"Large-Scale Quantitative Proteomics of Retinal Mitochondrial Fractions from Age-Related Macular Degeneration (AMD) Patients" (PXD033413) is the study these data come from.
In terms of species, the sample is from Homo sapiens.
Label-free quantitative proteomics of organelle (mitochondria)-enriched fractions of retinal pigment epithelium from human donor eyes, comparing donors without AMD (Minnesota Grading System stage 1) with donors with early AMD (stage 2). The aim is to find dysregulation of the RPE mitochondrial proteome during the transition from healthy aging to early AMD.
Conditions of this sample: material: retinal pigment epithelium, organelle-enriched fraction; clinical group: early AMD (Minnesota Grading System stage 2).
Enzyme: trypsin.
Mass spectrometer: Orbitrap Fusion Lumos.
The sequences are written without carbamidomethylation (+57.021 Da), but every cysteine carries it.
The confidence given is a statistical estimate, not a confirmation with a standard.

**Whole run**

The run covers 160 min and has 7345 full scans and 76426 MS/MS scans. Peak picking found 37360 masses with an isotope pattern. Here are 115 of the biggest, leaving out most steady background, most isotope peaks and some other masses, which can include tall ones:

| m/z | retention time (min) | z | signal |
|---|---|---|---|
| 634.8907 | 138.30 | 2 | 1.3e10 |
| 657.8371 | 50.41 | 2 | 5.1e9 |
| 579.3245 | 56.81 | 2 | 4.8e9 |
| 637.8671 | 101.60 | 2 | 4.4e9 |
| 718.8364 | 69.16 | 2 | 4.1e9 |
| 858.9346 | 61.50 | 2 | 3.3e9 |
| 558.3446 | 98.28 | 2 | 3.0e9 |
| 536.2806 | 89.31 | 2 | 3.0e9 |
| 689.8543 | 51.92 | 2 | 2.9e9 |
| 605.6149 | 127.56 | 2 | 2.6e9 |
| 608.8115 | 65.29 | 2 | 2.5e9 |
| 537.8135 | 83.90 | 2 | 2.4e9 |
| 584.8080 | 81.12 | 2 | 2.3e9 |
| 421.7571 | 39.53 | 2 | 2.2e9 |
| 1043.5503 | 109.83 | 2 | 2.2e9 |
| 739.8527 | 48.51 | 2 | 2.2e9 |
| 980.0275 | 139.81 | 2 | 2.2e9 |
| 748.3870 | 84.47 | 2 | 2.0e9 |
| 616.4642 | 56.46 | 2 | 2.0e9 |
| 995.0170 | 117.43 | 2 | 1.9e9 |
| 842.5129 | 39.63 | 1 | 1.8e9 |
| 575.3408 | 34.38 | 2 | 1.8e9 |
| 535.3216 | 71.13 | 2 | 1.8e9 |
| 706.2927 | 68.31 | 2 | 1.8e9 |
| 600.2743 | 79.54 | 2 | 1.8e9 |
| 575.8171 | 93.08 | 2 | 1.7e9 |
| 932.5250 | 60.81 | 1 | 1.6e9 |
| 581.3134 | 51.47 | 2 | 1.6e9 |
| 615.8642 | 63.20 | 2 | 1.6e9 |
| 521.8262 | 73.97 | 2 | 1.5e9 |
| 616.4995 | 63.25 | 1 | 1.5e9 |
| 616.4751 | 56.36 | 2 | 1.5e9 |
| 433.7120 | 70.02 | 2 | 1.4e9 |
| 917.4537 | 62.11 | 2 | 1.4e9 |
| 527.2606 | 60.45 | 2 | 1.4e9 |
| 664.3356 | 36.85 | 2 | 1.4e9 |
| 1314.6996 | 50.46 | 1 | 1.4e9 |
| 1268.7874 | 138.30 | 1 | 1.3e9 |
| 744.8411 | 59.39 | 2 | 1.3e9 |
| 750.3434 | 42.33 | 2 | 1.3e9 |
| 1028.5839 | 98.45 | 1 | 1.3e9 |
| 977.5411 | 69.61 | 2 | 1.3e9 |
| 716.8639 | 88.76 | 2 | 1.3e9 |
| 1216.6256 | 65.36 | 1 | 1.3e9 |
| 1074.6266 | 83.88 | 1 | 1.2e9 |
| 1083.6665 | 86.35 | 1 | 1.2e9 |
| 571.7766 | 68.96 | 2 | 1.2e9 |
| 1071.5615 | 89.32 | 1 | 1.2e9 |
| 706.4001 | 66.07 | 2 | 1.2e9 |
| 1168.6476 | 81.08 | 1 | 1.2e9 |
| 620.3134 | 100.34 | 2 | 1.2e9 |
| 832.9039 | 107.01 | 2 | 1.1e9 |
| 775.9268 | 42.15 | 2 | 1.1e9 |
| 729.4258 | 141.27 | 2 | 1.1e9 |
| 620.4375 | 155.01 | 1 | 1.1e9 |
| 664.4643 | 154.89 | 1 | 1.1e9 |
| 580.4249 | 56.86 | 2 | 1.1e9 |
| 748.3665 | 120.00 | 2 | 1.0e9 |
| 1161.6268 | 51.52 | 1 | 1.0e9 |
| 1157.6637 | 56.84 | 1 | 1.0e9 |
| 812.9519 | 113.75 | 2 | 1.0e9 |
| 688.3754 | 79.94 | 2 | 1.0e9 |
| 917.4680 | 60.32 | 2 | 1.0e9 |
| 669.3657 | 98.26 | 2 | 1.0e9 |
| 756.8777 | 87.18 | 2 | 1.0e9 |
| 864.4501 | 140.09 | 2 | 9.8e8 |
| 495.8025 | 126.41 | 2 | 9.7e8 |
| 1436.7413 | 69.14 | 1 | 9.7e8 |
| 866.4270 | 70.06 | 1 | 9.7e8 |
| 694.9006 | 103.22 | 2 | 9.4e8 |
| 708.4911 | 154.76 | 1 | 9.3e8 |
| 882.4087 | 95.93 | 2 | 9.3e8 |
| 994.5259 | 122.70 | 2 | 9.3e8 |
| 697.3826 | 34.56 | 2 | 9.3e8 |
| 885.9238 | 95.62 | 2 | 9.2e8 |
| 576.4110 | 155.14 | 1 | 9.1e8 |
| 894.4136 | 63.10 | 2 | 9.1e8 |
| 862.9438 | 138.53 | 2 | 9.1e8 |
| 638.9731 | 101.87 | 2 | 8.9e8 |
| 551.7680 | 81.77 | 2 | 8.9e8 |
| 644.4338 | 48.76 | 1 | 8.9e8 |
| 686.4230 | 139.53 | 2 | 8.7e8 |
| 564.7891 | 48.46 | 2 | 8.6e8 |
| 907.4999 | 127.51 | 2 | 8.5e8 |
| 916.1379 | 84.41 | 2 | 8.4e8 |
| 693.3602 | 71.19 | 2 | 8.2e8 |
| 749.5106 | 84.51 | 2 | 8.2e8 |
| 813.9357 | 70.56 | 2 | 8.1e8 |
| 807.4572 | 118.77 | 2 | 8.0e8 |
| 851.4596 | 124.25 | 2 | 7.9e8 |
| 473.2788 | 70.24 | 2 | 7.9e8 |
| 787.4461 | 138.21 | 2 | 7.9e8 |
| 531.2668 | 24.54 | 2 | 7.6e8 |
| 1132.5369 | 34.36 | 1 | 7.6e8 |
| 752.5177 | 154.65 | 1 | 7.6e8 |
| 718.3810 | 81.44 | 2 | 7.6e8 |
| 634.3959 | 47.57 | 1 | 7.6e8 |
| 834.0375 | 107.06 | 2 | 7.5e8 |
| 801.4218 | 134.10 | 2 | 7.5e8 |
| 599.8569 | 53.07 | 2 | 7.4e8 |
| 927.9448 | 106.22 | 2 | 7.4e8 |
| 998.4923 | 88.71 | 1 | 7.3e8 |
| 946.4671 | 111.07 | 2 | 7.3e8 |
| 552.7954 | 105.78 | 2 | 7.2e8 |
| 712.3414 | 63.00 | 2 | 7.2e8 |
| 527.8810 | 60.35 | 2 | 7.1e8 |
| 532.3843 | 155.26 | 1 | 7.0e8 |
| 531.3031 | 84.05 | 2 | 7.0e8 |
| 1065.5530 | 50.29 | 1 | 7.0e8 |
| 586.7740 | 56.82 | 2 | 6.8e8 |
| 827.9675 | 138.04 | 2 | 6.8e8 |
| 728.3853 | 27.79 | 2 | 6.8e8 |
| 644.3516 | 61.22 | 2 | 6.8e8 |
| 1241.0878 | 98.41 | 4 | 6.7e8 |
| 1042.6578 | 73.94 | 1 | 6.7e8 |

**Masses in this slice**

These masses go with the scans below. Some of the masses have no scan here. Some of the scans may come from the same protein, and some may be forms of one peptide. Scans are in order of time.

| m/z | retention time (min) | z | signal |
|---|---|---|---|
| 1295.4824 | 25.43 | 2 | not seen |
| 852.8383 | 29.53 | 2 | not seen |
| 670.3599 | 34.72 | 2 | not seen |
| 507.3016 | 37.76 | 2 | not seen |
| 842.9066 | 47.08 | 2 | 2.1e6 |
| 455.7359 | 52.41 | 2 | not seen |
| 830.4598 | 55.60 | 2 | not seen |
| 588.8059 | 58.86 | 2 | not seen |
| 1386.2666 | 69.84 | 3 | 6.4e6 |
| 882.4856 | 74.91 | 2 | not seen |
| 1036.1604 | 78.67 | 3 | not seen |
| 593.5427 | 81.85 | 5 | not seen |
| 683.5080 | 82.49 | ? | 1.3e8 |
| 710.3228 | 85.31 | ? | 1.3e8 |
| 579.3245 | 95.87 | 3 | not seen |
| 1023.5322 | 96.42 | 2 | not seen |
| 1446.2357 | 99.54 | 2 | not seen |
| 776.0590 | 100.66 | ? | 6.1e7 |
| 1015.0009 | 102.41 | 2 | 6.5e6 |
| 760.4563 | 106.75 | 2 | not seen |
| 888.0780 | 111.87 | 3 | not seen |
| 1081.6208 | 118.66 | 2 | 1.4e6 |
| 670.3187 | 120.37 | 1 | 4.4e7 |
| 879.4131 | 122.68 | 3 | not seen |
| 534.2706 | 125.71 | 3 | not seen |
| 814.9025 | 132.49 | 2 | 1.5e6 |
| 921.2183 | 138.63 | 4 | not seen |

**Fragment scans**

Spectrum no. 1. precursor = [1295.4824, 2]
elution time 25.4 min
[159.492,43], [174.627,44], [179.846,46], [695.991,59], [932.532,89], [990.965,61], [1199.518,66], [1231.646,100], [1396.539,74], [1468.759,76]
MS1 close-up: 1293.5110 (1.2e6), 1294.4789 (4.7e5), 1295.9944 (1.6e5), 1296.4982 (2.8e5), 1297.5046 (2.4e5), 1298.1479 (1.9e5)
Annotation:
m/z 1396.539: y13
ID: WKCDGEEECPDGSDESEATCTK
Match probability: 0.60
Alternative assignments: none of these, probability 0.40
From: Low-density lipoprotein receptor-related protein 8 (LRP8, Q14114), if the peptide is right

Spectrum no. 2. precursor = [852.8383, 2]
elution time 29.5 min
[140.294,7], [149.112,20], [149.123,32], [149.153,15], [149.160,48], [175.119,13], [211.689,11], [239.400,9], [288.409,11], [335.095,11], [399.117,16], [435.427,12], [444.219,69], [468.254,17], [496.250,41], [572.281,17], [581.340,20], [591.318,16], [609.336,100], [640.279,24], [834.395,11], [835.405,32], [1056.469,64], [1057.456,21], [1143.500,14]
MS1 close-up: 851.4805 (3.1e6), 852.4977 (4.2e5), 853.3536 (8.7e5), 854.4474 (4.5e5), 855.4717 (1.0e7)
Annotation:
m/z 444.219: y4
m/z 1056.469: y10
m/z 572.281: y5
m/z 399.117: b4
m/z 1143.500: y11
m/z 175.119: y1
ID: [Gln->pyro-Glu]-QDGDYSPDNSAQPGDR
Match probability: 0.90
From: 2-oxoadipate dehydrogenase complex component E1 (DHTKD1, Q96HY7)

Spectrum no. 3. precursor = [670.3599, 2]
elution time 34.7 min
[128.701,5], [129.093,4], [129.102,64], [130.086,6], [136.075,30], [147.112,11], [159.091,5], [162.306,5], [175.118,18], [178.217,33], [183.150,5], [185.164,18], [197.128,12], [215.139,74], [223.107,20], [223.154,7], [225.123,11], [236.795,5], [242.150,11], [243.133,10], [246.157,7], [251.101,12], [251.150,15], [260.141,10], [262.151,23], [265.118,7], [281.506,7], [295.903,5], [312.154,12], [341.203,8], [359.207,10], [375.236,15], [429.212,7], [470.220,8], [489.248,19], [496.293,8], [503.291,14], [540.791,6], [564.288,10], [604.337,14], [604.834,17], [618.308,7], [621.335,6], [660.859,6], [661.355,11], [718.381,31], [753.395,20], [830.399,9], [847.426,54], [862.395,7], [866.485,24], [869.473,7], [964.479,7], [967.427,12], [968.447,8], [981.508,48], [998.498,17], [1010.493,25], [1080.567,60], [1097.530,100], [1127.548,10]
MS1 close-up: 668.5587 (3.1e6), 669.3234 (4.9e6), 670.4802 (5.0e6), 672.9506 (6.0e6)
Annotation:
m/z 1080.567: y9
m/z 981.508: y8
m/z 866.485: y7
m/z 753.395: y6
m/z 175.118: y1
m/z 604.834: y10++
m/z 661.355: precursor-H2O++
m/z 260.141: b2
m/z 359.207: b3
m/z 341.203: b3-H2O
m/z 496.293: y4
m/z 246.157: y2
m/z 964.479: y8-NH3
m/z 540.791: y9++
ID: MKVDLEQHLAR
Match probability: 0.99
From: Protein tweety homolog 2 (TTYH2, Q9BSA4)

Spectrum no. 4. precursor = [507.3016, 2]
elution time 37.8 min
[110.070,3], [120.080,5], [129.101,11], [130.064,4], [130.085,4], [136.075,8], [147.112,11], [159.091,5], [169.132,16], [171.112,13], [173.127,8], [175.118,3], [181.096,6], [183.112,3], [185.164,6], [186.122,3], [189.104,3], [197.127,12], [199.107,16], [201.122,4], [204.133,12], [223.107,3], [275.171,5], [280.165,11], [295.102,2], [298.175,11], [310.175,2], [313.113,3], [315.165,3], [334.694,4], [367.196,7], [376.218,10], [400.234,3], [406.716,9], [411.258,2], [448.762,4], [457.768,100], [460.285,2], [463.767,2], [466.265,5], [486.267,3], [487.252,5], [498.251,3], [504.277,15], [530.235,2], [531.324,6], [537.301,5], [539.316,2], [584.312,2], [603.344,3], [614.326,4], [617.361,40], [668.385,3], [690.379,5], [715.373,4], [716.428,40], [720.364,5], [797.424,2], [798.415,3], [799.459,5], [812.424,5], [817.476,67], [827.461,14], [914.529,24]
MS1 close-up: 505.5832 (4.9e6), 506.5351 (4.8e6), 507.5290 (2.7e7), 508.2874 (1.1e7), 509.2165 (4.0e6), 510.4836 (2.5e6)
Annotation:
m/z 457.768: y9++
m/z 817.476: y8
m/z 716.428: y7
m/z 617.361: y6
m/z 914.529: y9
m/z 199.107: PT internal
m/z 169.132: a2
m/z 504.277: y5
m/z 171.112: PT-CO internal
m/z 197.127: b2
m/z 204.133: y2
m/z 129.101: y1-H2O
m/z 147.112: y1
m/z 298.175: b3
m/z 280.165: b3-H2O
m/z 376.218: y4
m/z 173.127: TV-CO internal
m/z 181.096: PT-H2O internal
m/z 487.252: y5-NH3
m/z 275.171: y3
m/z 799.459: y8-H2O
m/z 448.762: y9-H2O++
m/z 130.085: y1-NH3
m/z 201.122: TV internal
m/z 400.234: y8-H2O++
m/z 486.267: y5-H2O
m/z 186.122: y2-H2O
m/z 183.112: TV-H2O internal
m/z 539.316: PTVLQ internal
m/z 411.258: PTVL internal
ID: VPTVLQTAGK
Match probability: 0.99
From: Retinol-binding protein 3 (RBP3, P10745)

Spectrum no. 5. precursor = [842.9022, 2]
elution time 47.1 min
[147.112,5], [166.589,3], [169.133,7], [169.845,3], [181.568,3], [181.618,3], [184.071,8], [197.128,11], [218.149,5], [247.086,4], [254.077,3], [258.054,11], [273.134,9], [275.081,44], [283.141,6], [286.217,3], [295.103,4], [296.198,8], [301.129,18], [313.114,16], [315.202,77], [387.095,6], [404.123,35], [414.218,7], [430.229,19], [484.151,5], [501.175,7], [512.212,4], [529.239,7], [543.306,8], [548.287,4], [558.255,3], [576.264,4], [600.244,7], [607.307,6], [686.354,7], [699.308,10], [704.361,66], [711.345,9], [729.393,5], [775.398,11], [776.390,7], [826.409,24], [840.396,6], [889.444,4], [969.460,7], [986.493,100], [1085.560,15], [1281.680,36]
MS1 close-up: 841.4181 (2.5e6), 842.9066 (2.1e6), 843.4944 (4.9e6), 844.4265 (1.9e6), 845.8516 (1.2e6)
Annotation:
m/z 986.493: y9
m/z 704.361: y6
m/z 275.081: b2
m/z 1281.680: y12
m/z 404.123: b3
m/z 1085.560: y10
m/z 197.128: PV internal
m/z 775.398: y7
m/z 258.054: b2-NH3
m/z 699.308: b6
m/z 296.198: PVV internal
m/z 600.244: b5
m/z 169.133: PV-CO internal
m/z 969.460: y9-NH3
m/z 501.175: b4
m/z 686.354: y6-H2O
m/z 283.141: PNA internal
m/z 387.095: b3-NH3
m/z 607.307: y5
m/z 484.151: b4-NH3
m/z 147.112: y1
m/z 889.444: y8
m/z 247.086: a2
m/z 558.255: PPAYE internal
ID: NCEPVVPNAPPAYEK
Match probability: 0.99
From: Melanoma antigen recognized by T-cells 1 (MLANA, Q16655)

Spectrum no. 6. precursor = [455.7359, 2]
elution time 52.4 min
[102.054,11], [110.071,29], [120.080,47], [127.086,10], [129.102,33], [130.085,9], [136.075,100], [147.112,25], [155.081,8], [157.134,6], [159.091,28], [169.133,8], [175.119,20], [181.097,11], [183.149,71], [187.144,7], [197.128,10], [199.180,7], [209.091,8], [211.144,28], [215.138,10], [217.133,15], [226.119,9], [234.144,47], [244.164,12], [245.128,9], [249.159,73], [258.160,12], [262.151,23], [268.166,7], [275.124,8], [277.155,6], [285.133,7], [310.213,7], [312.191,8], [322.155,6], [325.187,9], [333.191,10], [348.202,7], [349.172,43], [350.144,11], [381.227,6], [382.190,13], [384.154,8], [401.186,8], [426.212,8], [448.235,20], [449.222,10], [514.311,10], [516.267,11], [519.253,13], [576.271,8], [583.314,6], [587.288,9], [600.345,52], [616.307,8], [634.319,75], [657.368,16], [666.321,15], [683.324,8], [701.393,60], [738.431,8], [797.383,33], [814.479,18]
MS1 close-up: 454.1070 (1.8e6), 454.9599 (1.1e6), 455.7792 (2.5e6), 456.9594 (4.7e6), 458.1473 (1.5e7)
Annotation:
m/z 136.075: immonium Y
m/z 634.319: y5
m/z 249.159: a2
m/z 234.144: y2
m/z 349.172: y3
m/z 129.102: y1-H2O
m/z 797.383: y6
m/z 159.091: immonium W
m/z 147.112: y1
m/z 448.235: y4
m/z 130.085: y1-NH3
m/z 616.307: y5-H2O
m/z 277.155: b2
ID: LYWVDSK
Match probability: 0.99
From: Low-density lipoprotein receptor-related protein 8 (LRP8, Q14114) (or a close relative)

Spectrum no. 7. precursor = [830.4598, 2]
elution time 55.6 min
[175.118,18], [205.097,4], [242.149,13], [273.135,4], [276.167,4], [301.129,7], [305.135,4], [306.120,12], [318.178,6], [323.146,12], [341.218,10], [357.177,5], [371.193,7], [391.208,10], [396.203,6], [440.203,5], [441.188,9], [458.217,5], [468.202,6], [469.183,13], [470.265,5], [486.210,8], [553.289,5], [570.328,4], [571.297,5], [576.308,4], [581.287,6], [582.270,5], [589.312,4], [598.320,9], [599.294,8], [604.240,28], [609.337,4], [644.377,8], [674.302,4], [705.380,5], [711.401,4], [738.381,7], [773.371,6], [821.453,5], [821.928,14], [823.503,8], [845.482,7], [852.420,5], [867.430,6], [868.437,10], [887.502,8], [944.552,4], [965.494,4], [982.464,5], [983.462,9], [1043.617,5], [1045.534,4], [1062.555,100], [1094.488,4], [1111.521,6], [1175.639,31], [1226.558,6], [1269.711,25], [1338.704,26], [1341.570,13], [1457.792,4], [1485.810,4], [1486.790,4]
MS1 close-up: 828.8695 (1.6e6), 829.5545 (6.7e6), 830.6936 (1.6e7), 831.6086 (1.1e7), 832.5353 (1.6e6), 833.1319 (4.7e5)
Annotation:
m/z 1269.711: y12
m/z 175.118: y1
m/z 391.208: b3
m/z 599.294: b5-H2O
m/z 845.482: y8
m/z 821.453: precursor-H2O++
m/z 1043.617: y10
m/z 944.552: y9
m/z 1485.810: b14
ID: YARPEVVGQTSALLR
Match probability: 0.85
Alternative assignments: none of these, probability 0.15
From: Retinol-binding protein 3 (RBP3, P10745)

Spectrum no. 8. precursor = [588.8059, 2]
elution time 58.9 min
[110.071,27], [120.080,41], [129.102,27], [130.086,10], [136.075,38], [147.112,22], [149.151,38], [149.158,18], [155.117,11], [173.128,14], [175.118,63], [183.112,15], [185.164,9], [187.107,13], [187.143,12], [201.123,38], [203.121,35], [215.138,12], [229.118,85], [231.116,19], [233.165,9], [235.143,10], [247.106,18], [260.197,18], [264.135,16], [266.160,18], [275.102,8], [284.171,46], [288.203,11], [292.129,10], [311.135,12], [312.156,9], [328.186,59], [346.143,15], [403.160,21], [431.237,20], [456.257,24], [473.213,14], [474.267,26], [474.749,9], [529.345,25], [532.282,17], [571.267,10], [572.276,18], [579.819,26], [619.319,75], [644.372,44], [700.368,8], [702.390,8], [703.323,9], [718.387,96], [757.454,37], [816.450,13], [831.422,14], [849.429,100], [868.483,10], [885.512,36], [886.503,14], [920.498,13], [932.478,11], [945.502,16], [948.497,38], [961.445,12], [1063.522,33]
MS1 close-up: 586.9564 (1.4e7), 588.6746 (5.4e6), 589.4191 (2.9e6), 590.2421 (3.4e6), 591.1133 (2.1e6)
Annotation:
m/z 849.429: y7
m/z 718.387: y6
m/z 229.118: b2
m/z 619.319: y5
m/z 328.186: b3
m/z 284.171: y2
m/z 120.080: immonium F
m/z 201.123: a2
m/z 948.497: y8
m/z 203.121: VM-CO internal
m/z 1063.522: y9
m/z 110.071: immonium H
m/z 129.102: y1-H2O
m/z 147.112: y1
m/z 431.237: y3
m/z 231.116: VM internal
m/z 266.160: y2-H2O
m/z 532.282: y4
m/z 346.143: DVM internal
m/z 831.422: y7-H2O
m/z 473.213: STFH internal
m/z 187.107: VS internal
m/z 130.086: y1-NH3
m/z 474.749: y8++
m/z 700.368: y6-H2O
ID: LDVMVSTFHK
Match probability: 0.99
From: Protein S100-A4 (S100A4, P26447)

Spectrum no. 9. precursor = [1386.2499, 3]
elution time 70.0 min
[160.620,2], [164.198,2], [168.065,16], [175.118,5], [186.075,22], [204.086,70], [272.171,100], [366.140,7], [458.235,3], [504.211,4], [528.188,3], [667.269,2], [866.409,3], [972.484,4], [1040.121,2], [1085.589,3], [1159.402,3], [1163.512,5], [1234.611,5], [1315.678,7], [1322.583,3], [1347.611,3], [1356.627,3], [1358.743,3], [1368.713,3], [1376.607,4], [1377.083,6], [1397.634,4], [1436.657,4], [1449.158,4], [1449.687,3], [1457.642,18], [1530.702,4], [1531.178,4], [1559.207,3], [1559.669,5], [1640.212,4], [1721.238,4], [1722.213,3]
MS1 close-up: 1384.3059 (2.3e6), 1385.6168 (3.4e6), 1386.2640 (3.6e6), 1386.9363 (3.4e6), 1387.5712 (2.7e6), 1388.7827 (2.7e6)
Annotation:
m/z 272.171: y2
m/z 204.086: HexNAc
m/z 186.075: HexNAc-H2O
m/z 1457.642: Y1++
m/z 168.065: HexNAc-2H2O
m/z 366.140: HexHexNAc
m/z 175.118: y1
m/z 1234.611: y11
m/z 1721.238: Y4++
m/z 1640.212: Y3++
m/z 1436.657: y13
m/z 1530.702: Y1+Fuc++
m/z 1559.207: Y2++
m/z 458.235: y4
m/z 528.188: Hex2HexNAc
ID: HNNDTQHIWESDSNEFSVIADPR, glycosylated (about 1445 Da of glycan, composition uncertain), taking the precursor as the M+1 isotope peak
Match probability: 0.90
From: Endoplasmin (HSP90B1, P14625)

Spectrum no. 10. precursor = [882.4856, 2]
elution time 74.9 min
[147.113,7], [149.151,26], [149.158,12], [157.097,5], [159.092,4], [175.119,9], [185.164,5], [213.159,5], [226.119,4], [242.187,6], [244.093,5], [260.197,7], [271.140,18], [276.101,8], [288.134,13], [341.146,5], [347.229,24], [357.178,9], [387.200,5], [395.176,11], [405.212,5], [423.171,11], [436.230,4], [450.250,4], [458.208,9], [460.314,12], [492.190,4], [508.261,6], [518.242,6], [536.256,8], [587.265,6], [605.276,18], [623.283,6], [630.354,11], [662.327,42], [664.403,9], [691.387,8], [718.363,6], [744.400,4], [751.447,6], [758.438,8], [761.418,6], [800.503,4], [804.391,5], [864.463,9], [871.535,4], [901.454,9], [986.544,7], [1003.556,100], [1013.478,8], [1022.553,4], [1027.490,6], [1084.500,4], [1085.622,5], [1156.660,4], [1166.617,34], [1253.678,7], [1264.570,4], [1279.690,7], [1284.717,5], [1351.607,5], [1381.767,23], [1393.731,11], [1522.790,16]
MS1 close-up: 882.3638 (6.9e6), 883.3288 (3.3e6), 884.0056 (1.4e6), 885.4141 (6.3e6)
Annotation:
m/z 1003.556: y9
m/z 1166.617: y10
m/z 1522.790: y13
m/z 1393.731: y12
m/z 630.354: y6
m/z 357.178: ENL internal
m/z 175.119: y1
m/z 1279.690: y11
m/z 761.418: b6
m/z 242.187: b2
m/z 744.400: b6-NH3
ID: LKENLYPYLGPSTLR
Match probability: 0.99
From: Vacuolar protein sorting-associated protein 45 (VPS45, Q9NRW7)

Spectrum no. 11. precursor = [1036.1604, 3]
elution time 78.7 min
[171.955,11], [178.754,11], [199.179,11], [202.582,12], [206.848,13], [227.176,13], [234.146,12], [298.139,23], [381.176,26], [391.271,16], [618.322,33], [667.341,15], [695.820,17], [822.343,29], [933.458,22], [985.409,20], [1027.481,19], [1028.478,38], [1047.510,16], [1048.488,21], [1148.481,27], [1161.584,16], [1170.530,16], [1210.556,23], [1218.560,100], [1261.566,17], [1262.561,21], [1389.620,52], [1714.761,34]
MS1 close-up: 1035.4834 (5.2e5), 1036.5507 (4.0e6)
Annotation:
m/z 1218.560: y23++
m/z 1389.620: y12
m/z 1028.478: y19++
m/z 618.322: y5
m/z 381.176: EPPG internal
m/z 933.458: y8
m/z 1048.488: y9
m/z 227.176: b2
m/z 199.179: a2
ID: LLDSLEPPGEPGPSTNIPEN[Deamidated]DTVDGREEK
Match probability: 0.85
Alternative assignments: none of these, probability 0.15
From: Protein TFG (TFG, Q92734)

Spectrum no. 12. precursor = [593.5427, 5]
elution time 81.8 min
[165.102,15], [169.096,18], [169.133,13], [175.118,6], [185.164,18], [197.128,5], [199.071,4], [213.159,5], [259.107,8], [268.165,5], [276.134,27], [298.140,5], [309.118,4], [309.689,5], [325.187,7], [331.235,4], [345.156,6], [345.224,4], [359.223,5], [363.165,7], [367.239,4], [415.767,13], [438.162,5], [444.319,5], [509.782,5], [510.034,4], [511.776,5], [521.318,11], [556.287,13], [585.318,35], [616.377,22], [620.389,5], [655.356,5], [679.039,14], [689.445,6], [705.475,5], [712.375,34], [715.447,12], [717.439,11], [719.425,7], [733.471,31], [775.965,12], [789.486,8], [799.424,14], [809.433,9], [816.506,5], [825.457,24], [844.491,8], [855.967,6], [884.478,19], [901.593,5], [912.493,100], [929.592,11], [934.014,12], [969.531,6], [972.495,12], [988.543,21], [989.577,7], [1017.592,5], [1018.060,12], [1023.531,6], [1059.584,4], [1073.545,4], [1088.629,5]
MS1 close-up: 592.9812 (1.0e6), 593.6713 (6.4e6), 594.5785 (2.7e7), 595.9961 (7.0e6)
Annotation:
m/z 733.471: b7
m/z 884.478: y16++
m/z 185.164: a2
m/z 679.039: y19+++
m/z 799.424: y14++
m/z 415.767: b8++
m/z 1018.060: y19++
m/z 934.014: y17++
m/z 929.592: b9
m/z 325.187: PAVG internal
m/z 969.531: y18++
m/z 855.967: y15++
m/z 444.319: y4
m/z 213.159: b2
m/z 901.593: a9
m/z 620.389: b6
m/z 705.475: a7
m/z 268.165: VPA internal
m/z 367.239: b7++
m/z 1073.545: y9-NH3
m/z 331.235: y3
ID: LVGRPPLPVPAVGIGTVHLHQHEDILAK
Match probability: 0.90
From: 2-oxoadipate dehydrogenase complex component E1 (DHTKD1, Q96HY7)

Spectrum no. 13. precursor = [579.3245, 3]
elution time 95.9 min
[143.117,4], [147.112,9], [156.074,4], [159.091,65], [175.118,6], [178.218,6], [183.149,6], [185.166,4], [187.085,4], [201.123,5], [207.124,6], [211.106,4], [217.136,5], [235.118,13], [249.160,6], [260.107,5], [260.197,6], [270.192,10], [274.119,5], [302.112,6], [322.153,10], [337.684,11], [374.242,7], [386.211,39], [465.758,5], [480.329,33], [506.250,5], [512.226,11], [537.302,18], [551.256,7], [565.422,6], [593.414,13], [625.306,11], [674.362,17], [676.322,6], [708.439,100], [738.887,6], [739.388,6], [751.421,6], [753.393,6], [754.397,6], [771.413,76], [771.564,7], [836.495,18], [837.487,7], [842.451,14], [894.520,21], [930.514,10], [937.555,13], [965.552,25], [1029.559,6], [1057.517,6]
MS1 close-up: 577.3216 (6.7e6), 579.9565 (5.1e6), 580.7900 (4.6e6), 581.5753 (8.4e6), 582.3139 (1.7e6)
Annotation:
m/z 708.439: b6
m/z 771.413: y6
m/z 159.091: immonium W
m/z 386.211: y6++
m/z 480.329: b4
m/z 965.552: b8
m/z 894.520: b7
m/z 537.302: y4
m/z 674.362: y5
m/z 842.451: y7
m/z 235.118: PH internal
m/z 593.414: b5
m/z 937.555: a8
m/z 512.226: PHYN internal
m/z 625.306: PHYNL internal
m/z 337.684: y5++
m/z 270.192: b2
m/z 147.112: y1
m/z 374.242: y3
m/z 739.388: b12++ isotope
m/z 175.118: b3-H2O++
m/z 260.197: y2
m/z 738.887: b12++
m/z 302.112: DW internal
m/z 207.124: PH-CO internal
m/z 506.250: y8-NH3++
m/z 274.119: DW-CO internal
ID: RLPILDWAPHYNLK
Match probability: 0.99
From: Anion exchange transporter (SLC26A7, Q8TE54)

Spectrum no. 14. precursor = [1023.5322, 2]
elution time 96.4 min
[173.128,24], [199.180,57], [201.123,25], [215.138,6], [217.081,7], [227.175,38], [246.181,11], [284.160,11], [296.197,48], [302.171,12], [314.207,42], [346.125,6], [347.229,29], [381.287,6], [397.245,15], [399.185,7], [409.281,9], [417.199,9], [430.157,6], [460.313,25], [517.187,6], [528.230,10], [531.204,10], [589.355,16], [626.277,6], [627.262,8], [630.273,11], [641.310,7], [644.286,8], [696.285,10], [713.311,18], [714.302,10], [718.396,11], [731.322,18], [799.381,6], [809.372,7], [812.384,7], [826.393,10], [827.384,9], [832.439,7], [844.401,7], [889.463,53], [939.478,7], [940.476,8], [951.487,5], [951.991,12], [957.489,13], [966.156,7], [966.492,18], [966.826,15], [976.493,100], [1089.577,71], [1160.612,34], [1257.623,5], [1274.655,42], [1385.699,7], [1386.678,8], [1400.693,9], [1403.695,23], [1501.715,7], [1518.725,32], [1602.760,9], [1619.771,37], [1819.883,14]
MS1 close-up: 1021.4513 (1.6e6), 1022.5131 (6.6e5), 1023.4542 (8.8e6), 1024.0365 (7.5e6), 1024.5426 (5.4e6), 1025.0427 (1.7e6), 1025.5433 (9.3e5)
Annotation:
m/z 976.493: y9
m/z 1089.577: y10
m/z 199.180: a2
m/z 889.463: y8
m/z 296.197: b3-H2O
m/z 314.207: b3
m/z 1274.655: y12
m/z 227.175: b2
m/z 1619.771: y15
m/z 1160.612: y11
m/z 1518.725: y14
m/z 347.229: y3
m/z 201.123: IS internal
m/z 460.313: y4
m/z 173.128: IS-CO internal
m/z 1403.695: y13
m/z 589.355: y5
m/z 1819.883: y17
m/z 957.489: b9
m/z 302.171: SLT internal
m/z 284.160: SLT-H2O internal
m/z 246.181: y2
m/z 718.396: y6
m/z 409.281: b4-H2O
m/z 417.199: SLTD internal
m/z 1386.678: y13-NH3
m/z 940.476: b9-H2O isotope
m/z 832.439: y7
m/z 939.478: b9-H2O
m/z 217.081: TD internal
m/z 1385.699: y13-H2O
m/z 430.157: DENA internal
m/z 346.125: TDE internal
m/z 215.138: LT internal
m/z 1257.623: y12-NH3
ID: LISLTDENALSGNEELTVK
Match probability: 0.99
From: Endoplasmin (HSP90B1, P14625)

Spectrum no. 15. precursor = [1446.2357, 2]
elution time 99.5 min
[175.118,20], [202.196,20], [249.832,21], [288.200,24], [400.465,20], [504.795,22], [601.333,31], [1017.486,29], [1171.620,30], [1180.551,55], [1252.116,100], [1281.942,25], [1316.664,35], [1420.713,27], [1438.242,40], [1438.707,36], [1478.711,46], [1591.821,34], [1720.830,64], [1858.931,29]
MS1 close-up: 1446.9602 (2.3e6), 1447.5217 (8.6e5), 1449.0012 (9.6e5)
Annotation:
m/z 1252.116: y22++
m/z 1720.830: y15
m/z 1180.551: y10
m/z 1478.711: y13
m/z 1591.821: y14
m/z 601.333: y5
m/z 1171.620: b10
m/z 1017.486: y9
m/z 288.200: y2
m/z 175.118: y1
ID: FIKPLSNAYHELAQVYSTNNPSELR
Match probability: 0.90
From: COP9 signalosome complex subunit 3 (COPS3, Q9UNS2)

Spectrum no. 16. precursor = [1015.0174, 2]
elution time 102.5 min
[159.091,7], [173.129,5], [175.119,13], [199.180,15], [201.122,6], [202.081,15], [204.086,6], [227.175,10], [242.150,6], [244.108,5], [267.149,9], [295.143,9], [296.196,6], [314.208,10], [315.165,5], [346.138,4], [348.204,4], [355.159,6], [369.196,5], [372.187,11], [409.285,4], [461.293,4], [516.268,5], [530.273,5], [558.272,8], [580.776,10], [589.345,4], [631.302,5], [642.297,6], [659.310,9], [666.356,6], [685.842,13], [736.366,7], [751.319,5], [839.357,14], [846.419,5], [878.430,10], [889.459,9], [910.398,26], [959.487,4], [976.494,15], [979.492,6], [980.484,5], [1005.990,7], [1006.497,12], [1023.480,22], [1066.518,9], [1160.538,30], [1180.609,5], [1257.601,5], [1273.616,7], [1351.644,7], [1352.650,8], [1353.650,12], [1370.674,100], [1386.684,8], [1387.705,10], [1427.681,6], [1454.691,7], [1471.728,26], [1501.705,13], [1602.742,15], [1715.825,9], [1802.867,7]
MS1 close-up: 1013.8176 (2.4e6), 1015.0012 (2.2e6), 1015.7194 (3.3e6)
Annotation:
m/z 976.494: y9
m/z 199.180: a2
m/z 1602.742: y15
m/z 1501.705: y14
m/z 1006.497: precursor-NH3++
m/z 372.187: LSGN internal
m/z 227.175: b2
m/z 314.208: b3
m/z 1715.825: y16
m/z 889.459: y8
m/z 1386.684: y13
m/z 1802.867: y17
m/z 296.196: b3-H2O
m/z 589.345: y5
m/z 409.285: b4-H2O
ID: LISLTDEN[Ammonia-loss]ALSGNEELTVK
Match probability: 0.35
Alternative assignments: none of these, probability 0.65
From: Endoplasmin (HSP90B1, P14625), if the peptide is right

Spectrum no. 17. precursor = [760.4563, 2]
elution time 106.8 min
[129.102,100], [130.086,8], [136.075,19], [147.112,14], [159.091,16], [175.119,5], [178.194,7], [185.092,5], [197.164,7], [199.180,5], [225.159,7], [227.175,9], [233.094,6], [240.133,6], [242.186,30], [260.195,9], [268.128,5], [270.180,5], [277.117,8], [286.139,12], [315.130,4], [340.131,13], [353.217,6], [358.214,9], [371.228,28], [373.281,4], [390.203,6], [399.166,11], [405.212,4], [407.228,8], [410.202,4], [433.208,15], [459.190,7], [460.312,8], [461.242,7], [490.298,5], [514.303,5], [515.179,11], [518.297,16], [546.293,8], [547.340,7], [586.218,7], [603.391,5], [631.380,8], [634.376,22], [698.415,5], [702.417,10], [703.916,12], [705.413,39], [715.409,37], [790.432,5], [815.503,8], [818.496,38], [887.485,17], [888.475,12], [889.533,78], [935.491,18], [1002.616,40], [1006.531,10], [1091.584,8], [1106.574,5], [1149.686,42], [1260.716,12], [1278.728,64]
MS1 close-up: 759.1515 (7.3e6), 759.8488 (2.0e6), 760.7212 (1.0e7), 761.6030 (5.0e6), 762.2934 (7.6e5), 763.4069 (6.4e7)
Annotation:
m/z 129.102: y1-H2O
m/z 889.533: y9
m/z 1278.728: y12
m/z 1149.686: y11
m/z 1002.616: y10
m/z 705.413: y7
m/z 818.496: y8
m/z 242.186: b2
m/z 371.228: b3
m/z 634.376: y6
m/z 518.297: b4
m/z 147.112: y1
m/z 1260.716: b12
m/z 703.916: y13++
m/z 702.417: b6
m/z 260.195: y2
m/z 227.175: LL internal
m/z 631.380: b5
m/z 277.117: EF internal
m/z 130.086: y1-NH3
m/z 460.312: y4
m/z 815.503: b7
m/z 547.340: y5
m/z 225.159: b2-NH3
m/z 461.242: EFLA internal
m/z 390.203: EFL internal
m/z 199.180: LL-CO internal
m/z 490.298: a4
m/z 373.281: y3
m/z 405.212: KEF internal
ID: LKEFLALASSSLLK
Match probability: 0.99
From: Nck-associated protein 1 (NCKAP1, Q9Y2A7)

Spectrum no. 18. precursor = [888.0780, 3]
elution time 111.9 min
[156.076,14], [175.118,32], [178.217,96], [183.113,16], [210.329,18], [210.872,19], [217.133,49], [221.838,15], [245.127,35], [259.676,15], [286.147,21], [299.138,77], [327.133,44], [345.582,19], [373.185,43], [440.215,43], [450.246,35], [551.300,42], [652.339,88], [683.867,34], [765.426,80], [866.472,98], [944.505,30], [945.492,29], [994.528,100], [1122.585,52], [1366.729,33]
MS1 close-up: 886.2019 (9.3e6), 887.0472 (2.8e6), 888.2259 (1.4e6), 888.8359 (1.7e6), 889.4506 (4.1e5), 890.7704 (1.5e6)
Annotation:
m/z 994.528: y8
m/z 866.472: y7
m/z 652.339: y5
m/z 765.426: y6
m/z 299.138: a2
m/z 1122.585: y9
m/z 217.133: PF-CO internal
m/z 327.133: b2
m/z 440.215: b3
m/z 373.185: PFQ internal
m/z 551.300: y4
m/z 245.127: PF internal
m/z 450.246: y3
m/z 683.867: y11++
m/z 1366.729: y11
m/z 175.118: y1
m/z 286.147: y2-NH3
ID: YYLYCSQSGSSPFQQTLTTFQR
Match probability: 0.99
From: Protein tweety homolog 2 (TTYH2, Q9BSA4)

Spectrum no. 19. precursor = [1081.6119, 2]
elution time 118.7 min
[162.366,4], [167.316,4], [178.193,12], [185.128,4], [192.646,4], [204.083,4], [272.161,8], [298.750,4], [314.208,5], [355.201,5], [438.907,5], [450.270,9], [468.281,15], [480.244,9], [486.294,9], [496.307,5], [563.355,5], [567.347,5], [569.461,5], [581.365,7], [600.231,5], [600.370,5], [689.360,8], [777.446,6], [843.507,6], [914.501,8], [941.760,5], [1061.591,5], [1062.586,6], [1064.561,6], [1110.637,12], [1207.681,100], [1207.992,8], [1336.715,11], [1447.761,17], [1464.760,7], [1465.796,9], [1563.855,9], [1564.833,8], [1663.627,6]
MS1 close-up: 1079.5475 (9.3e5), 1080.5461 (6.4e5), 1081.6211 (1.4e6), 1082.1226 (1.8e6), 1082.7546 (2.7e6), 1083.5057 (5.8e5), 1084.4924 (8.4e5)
Annotation:
m/z 1207.681: y11
m/z 1447.761: y13-NH3
m/z 468.281: b5-H2O
m/z 1110.637: y10
m/z 1336.715: y12
m/z 1563.855: y14
m/z 486.294: b5
m/z 272.161: b3
m/z 581.365: b6-H2O
m/z 1464.760: y13
m/z 314.208: LSI internal
m/z 185.128: b2
ID: ALSITLVQEPPPVSTVVHFK
Match probability: 0.90
From: Tensin-3 (TNS3, Q68CZ2)

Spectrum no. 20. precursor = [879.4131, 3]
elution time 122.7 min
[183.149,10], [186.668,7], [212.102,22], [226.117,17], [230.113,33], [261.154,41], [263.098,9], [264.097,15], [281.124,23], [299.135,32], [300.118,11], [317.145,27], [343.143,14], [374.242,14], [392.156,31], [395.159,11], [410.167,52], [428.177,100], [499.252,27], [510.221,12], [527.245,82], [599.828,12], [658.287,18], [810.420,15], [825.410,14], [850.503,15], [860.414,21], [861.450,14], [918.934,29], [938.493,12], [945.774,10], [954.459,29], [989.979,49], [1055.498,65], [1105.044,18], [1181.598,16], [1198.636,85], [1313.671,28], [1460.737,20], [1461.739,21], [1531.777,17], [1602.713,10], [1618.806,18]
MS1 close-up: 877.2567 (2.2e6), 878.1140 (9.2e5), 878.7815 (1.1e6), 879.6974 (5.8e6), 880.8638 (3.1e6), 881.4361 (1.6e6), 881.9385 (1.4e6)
Annotation:
m/z 428.177: b4
m/z 1198.636: y10
m/z 527.245: b5
m/z 1055.498: y19++
m/z 410.167: b4-H2O
m/z 989.979: y18++
m/z 261.154: y2
m/z 230.113: TQ internal
m/z 299.135: STQ-H2O internal
m/z 918.934: y16++
m/z 954.459: y17++
m/z 1313.671: y11
m/z 499.252: a5
m/z 317.145: STQ internal
m/z 212.102: TQ-H2O internal
m/z 1461.739: y12 isotope
m/z 860.414: y7
m/z 1460.737: y12
m/z 1105.044: y20++
m/z 658.287: b6
m/z 1618.806: y14
m/z 1531.777: y13
m/z 1181.598: y10-NH3
m/z 374.242: y3
m/z 510.221: b5-NH3
m/z 599.828: y10++
m/z 300.118: b3
ID: [Gln->pyro-Glu]-QSTQVMAASMSAFDPLKNQDEINK
Match probability: 0.99
From: Protein TFG (TFG, Q92734)

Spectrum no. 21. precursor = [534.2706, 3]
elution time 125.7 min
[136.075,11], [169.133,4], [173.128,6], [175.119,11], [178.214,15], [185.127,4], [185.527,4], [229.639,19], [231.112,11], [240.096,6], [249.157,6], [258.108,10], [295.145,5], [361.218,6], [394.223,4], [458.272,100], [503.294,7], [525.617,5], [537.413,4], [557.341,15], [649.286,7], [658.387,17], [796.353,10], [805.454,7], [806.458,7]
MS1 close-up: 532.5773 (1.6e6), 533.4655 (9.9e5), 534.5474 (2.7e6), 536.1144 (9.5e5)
Annotation:
m/z 458.272: y4
m/z 229.639: y4++
m/z 658.387: y6
m/z 557.341: y5
m/z 175.119: y1
m/z 796.353: b7
m/z 806.458: y7 isotope
m/z 649.286: b6
m/z 805.454: y7
m/z 361.218: y3
m/z 295.145: FF internal
m/z 394.223: y7-H2O++
ID: IGESDFFFTVPVSR
Match probability: 0.99
From: Retinol-binding protein 3 (RBP3, P10745)

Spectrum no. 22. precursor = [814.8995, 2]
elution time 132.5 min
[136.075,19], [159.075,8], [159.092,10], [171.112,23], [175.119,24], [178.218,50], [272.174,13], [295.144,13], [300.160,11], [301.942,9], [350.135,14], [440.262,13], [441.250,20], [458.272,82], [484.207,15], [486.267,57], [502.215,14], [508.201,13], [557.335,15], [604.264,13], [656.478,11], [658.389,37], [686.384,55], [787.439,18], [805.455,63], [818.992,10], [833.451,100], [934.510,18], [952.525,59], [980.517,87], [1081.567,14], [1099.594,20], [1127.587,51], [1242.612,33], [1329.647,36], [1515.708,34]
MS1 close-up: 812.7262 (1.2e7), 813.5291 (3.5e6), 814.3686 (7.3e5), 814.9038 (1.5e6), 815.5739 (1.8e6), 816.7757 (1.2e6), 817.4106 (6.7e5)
Relative to scan 21, the neutral mass is about 27.99 Da heavier. Recurring here: scan 21's y1, y4 and y5. Moved by the same mass: scan 21's y6 to 686.384, y7 to 833.451.
Annotation:
m/z 833.451: y7
m/z 980.517: y8
m/z 458.272: y4
m/z 686.384: y6
m/z 1127.587: y9
m/z 1329.647: y11
m/z 1515.708: y13
m/z 1242.612: y10
m/z 175.119: y1
m/z 171.112: b2
m/z 557.335: y5
m/z 484.207: b5-H2O
m/z 350.135: SDF internal
m/z 502.215: b5
m/z 295.144: FF internal
m/z 440.262: y4-H2O
ID: IGESDFFFT[Formyl]VPVSR
Match probability: 0.75
Alternative assignments: IGESDFFFTVPVS[Formyl]R, probability 0.05; none of these, probability 0.20
From: Retinol-binding protein 3 (RBP3, P10745)

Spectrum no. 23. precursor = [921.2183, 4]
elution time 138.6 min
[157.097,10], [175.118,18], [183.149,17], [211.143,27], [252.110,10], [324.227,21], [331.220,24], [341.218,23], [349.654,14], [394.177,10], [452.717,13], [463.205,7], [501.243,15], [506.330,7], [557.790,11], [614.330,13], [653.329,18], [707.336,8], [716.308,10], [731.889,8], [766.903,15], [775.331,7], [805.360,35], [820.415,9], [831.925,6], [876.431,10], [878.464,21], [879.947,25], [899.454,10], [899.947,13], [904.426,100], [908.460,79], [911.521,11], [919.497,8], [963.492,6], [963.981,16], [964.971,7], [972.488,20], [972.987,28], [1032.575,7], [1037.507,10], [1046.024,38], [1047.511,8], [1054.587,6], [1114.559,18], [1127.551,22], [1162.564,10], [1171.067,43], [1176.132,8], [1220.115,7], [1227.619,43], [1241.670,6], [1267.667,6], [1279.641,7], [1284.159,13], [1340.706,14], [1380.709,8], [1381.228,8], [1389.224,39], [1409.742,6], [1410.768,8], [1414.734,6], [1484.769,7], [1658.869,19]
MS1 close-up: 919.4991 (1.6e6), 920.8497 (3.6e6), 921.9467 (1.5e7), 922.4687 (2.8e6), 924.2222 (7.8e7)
Annotation:
m/z 904.426: b10
m/z 908.460: y16++
m/z 1171.067: y20++
m/z 1227.619: y21++
m/z 1389.224: y24++
m/z 1046.024: y18++
m/z 805.360: b9
m/z 972.987: y17++ isotope
m/z 211.143: PL internal
m/z 879.947: y15++
m/z 331.220: y2
m/z 1127.551: y19++
m/z 324.227: PLL internal
m/z 972.488: y17++
m/z 1114.559: b12
m/z 175.118: y1
m/z 183.149: PL-CO internal
m/z 963.981: y17-NH3++
m/z 501.243: b11++
m/z 766.903: y13++
m/z 452.717: b10++
m/z 899.947: y16-NH3++
m/z 1284.159: y22++
m/z 614.330: b13++
m/z 557.790: b12++
m/z 252.110: b2
m/z 899.454: y16-H2O++
m/z 1037.507: y18-NH3++
m/z 716.308: b8-H2O
m/z 1162.564: y20-NH3++
m/z 876.431: a10
m/z 394.177: b9-H2O++
m/z 1380.709: y24-NH3++
m/z 463.205: b5
m/z 963.492: y17-H2O++
m/z 1409.742: b15-H2O
ID: HNPGGPSSAVPLLLSYFQGPEAGPVHLFTTYDRR isolated at M+1
Match probability: 0.90
From: Retinol-binding protein 3 (RBP3, P10745)

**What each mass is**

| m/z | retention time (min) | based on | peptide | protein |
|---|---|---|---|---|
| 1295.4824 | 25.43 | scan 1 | WKCDGEEECPDGSDESEATCTK (uncertain) | LRP8, if the peptide is right |
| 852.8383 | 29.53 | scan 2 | [Gln->pyro-Glu]-QDGDYSPDNSAQPGDR | DHTKD1 |
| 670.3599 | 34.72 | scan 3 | MKVDLEQHLAR | TTYH2 |
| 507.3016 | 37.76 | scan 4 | VPTVLQTAGK | RBP3 |
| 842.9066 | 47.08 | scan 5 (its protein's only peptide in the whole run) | NCEPVVPNAPPAYEK | MLANA (rests on one peptide) |
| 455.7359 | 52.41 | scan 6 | LYWVDSK | LRP8 (or a close relative) |
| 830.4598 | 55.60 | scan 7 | YARPEVVGQTSALLR | RBP3 |
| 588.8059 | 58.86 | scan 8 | LDVMVSTFHK | S100A4 |
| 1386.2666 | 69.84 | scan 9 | HNNDTQHIWESDSNEFSVIADPR carrying about 1445 Da of N-glycan of unsettled composition, taking the precursor as the M+1 isotope peak | HSP90B1 |
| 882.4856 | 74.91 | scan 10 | LKENLYPYLGPSTLR | VPS45 |
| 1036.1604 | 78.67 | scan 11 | LLDSLEPPGEPGPSTNIPEN[Deamidated]DTVDGREEK | TFG |
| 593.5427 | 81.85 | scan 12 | LVGRPPLPVPAVGIGTVHLHQHEDILAK | DHTKD1 |
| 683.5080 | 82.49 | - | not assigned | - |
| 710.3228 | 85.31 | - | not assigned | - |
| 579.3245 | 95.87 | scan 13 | RLPILDWAPHYNLK | SLC26A7 |
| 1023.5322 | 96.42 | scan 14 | LISLTDENALSGNEELTVK | HSP90B1 |
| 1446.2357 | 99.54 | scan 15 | FIKPLSNAYHELAQVYSTNNPSELR | COPS3 |
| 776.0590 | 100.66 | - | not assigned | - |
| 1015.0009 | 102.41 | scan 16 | LISLTDEN[Ammonia-loss]ALSGNEELTVK (only a guess) | HSP90B1, if the peptide is right |
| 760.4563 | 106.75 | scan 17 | LKEFLALASSSLLK | NCKAP1 |
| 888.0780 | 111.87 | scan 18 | YYLYCSQSGSSPFQQTLTTFQR | TTYH2 |
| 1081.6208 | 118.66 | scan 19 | ALSITLVQEPPPVSTVVHFK | TNS3 |
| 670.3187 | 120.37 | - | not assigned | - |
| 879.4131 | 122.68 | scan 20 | [Gln->pyro-Glu]-QSTQVMAASMSAFDPLKNQDEINK | TFG |
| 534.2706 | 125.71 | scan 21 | IGESDFFFTVPVSR | RBP3 |
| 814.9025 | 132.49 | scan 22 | IGESDFFFT[Formyl]VPVSR (site uncertain) | RBP3 |
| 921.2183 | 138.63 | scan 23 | HNPGGPSSAVPLLLSYFQGPEAGPVHLFTTYDRR isolated at M+1 | RBP3 |

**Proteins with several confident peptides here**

- Scans 2 and 12: 2 peptides of 2-oxoadipate dehydrogenase complex component E1 (DHTKD1, Q96HY7). These scans cover residues 309-324 and 889-916 of its 919 residues.
- Scans 3 and 18: 2 peptides of Protein tweety homolog 2 (TTYH2, Q9BSA4). These scans cover residues 146-156 and 296-317 of its 534 residues.
- Scans 4, 7, 21, 22 and 23: 4 peptides of Retinol-binding protein 3 (RBP3, P10745). These scans cover residues 271-284, 480-513, 651-665 and 937-946 of its 1247 residues.
- Scans 9 and 14: 2 peptides of Endoplasmin (HSP90B1, P14625). These scans cover residues 117-135 and 215-237 of its 803 residues. Scan 16 may belong here too.
- Scans 11 and 20: 2 peptides of Protein TFG (TFG, Q92734). These scans cover residues 119-147 and 156-179 of its 400 residues.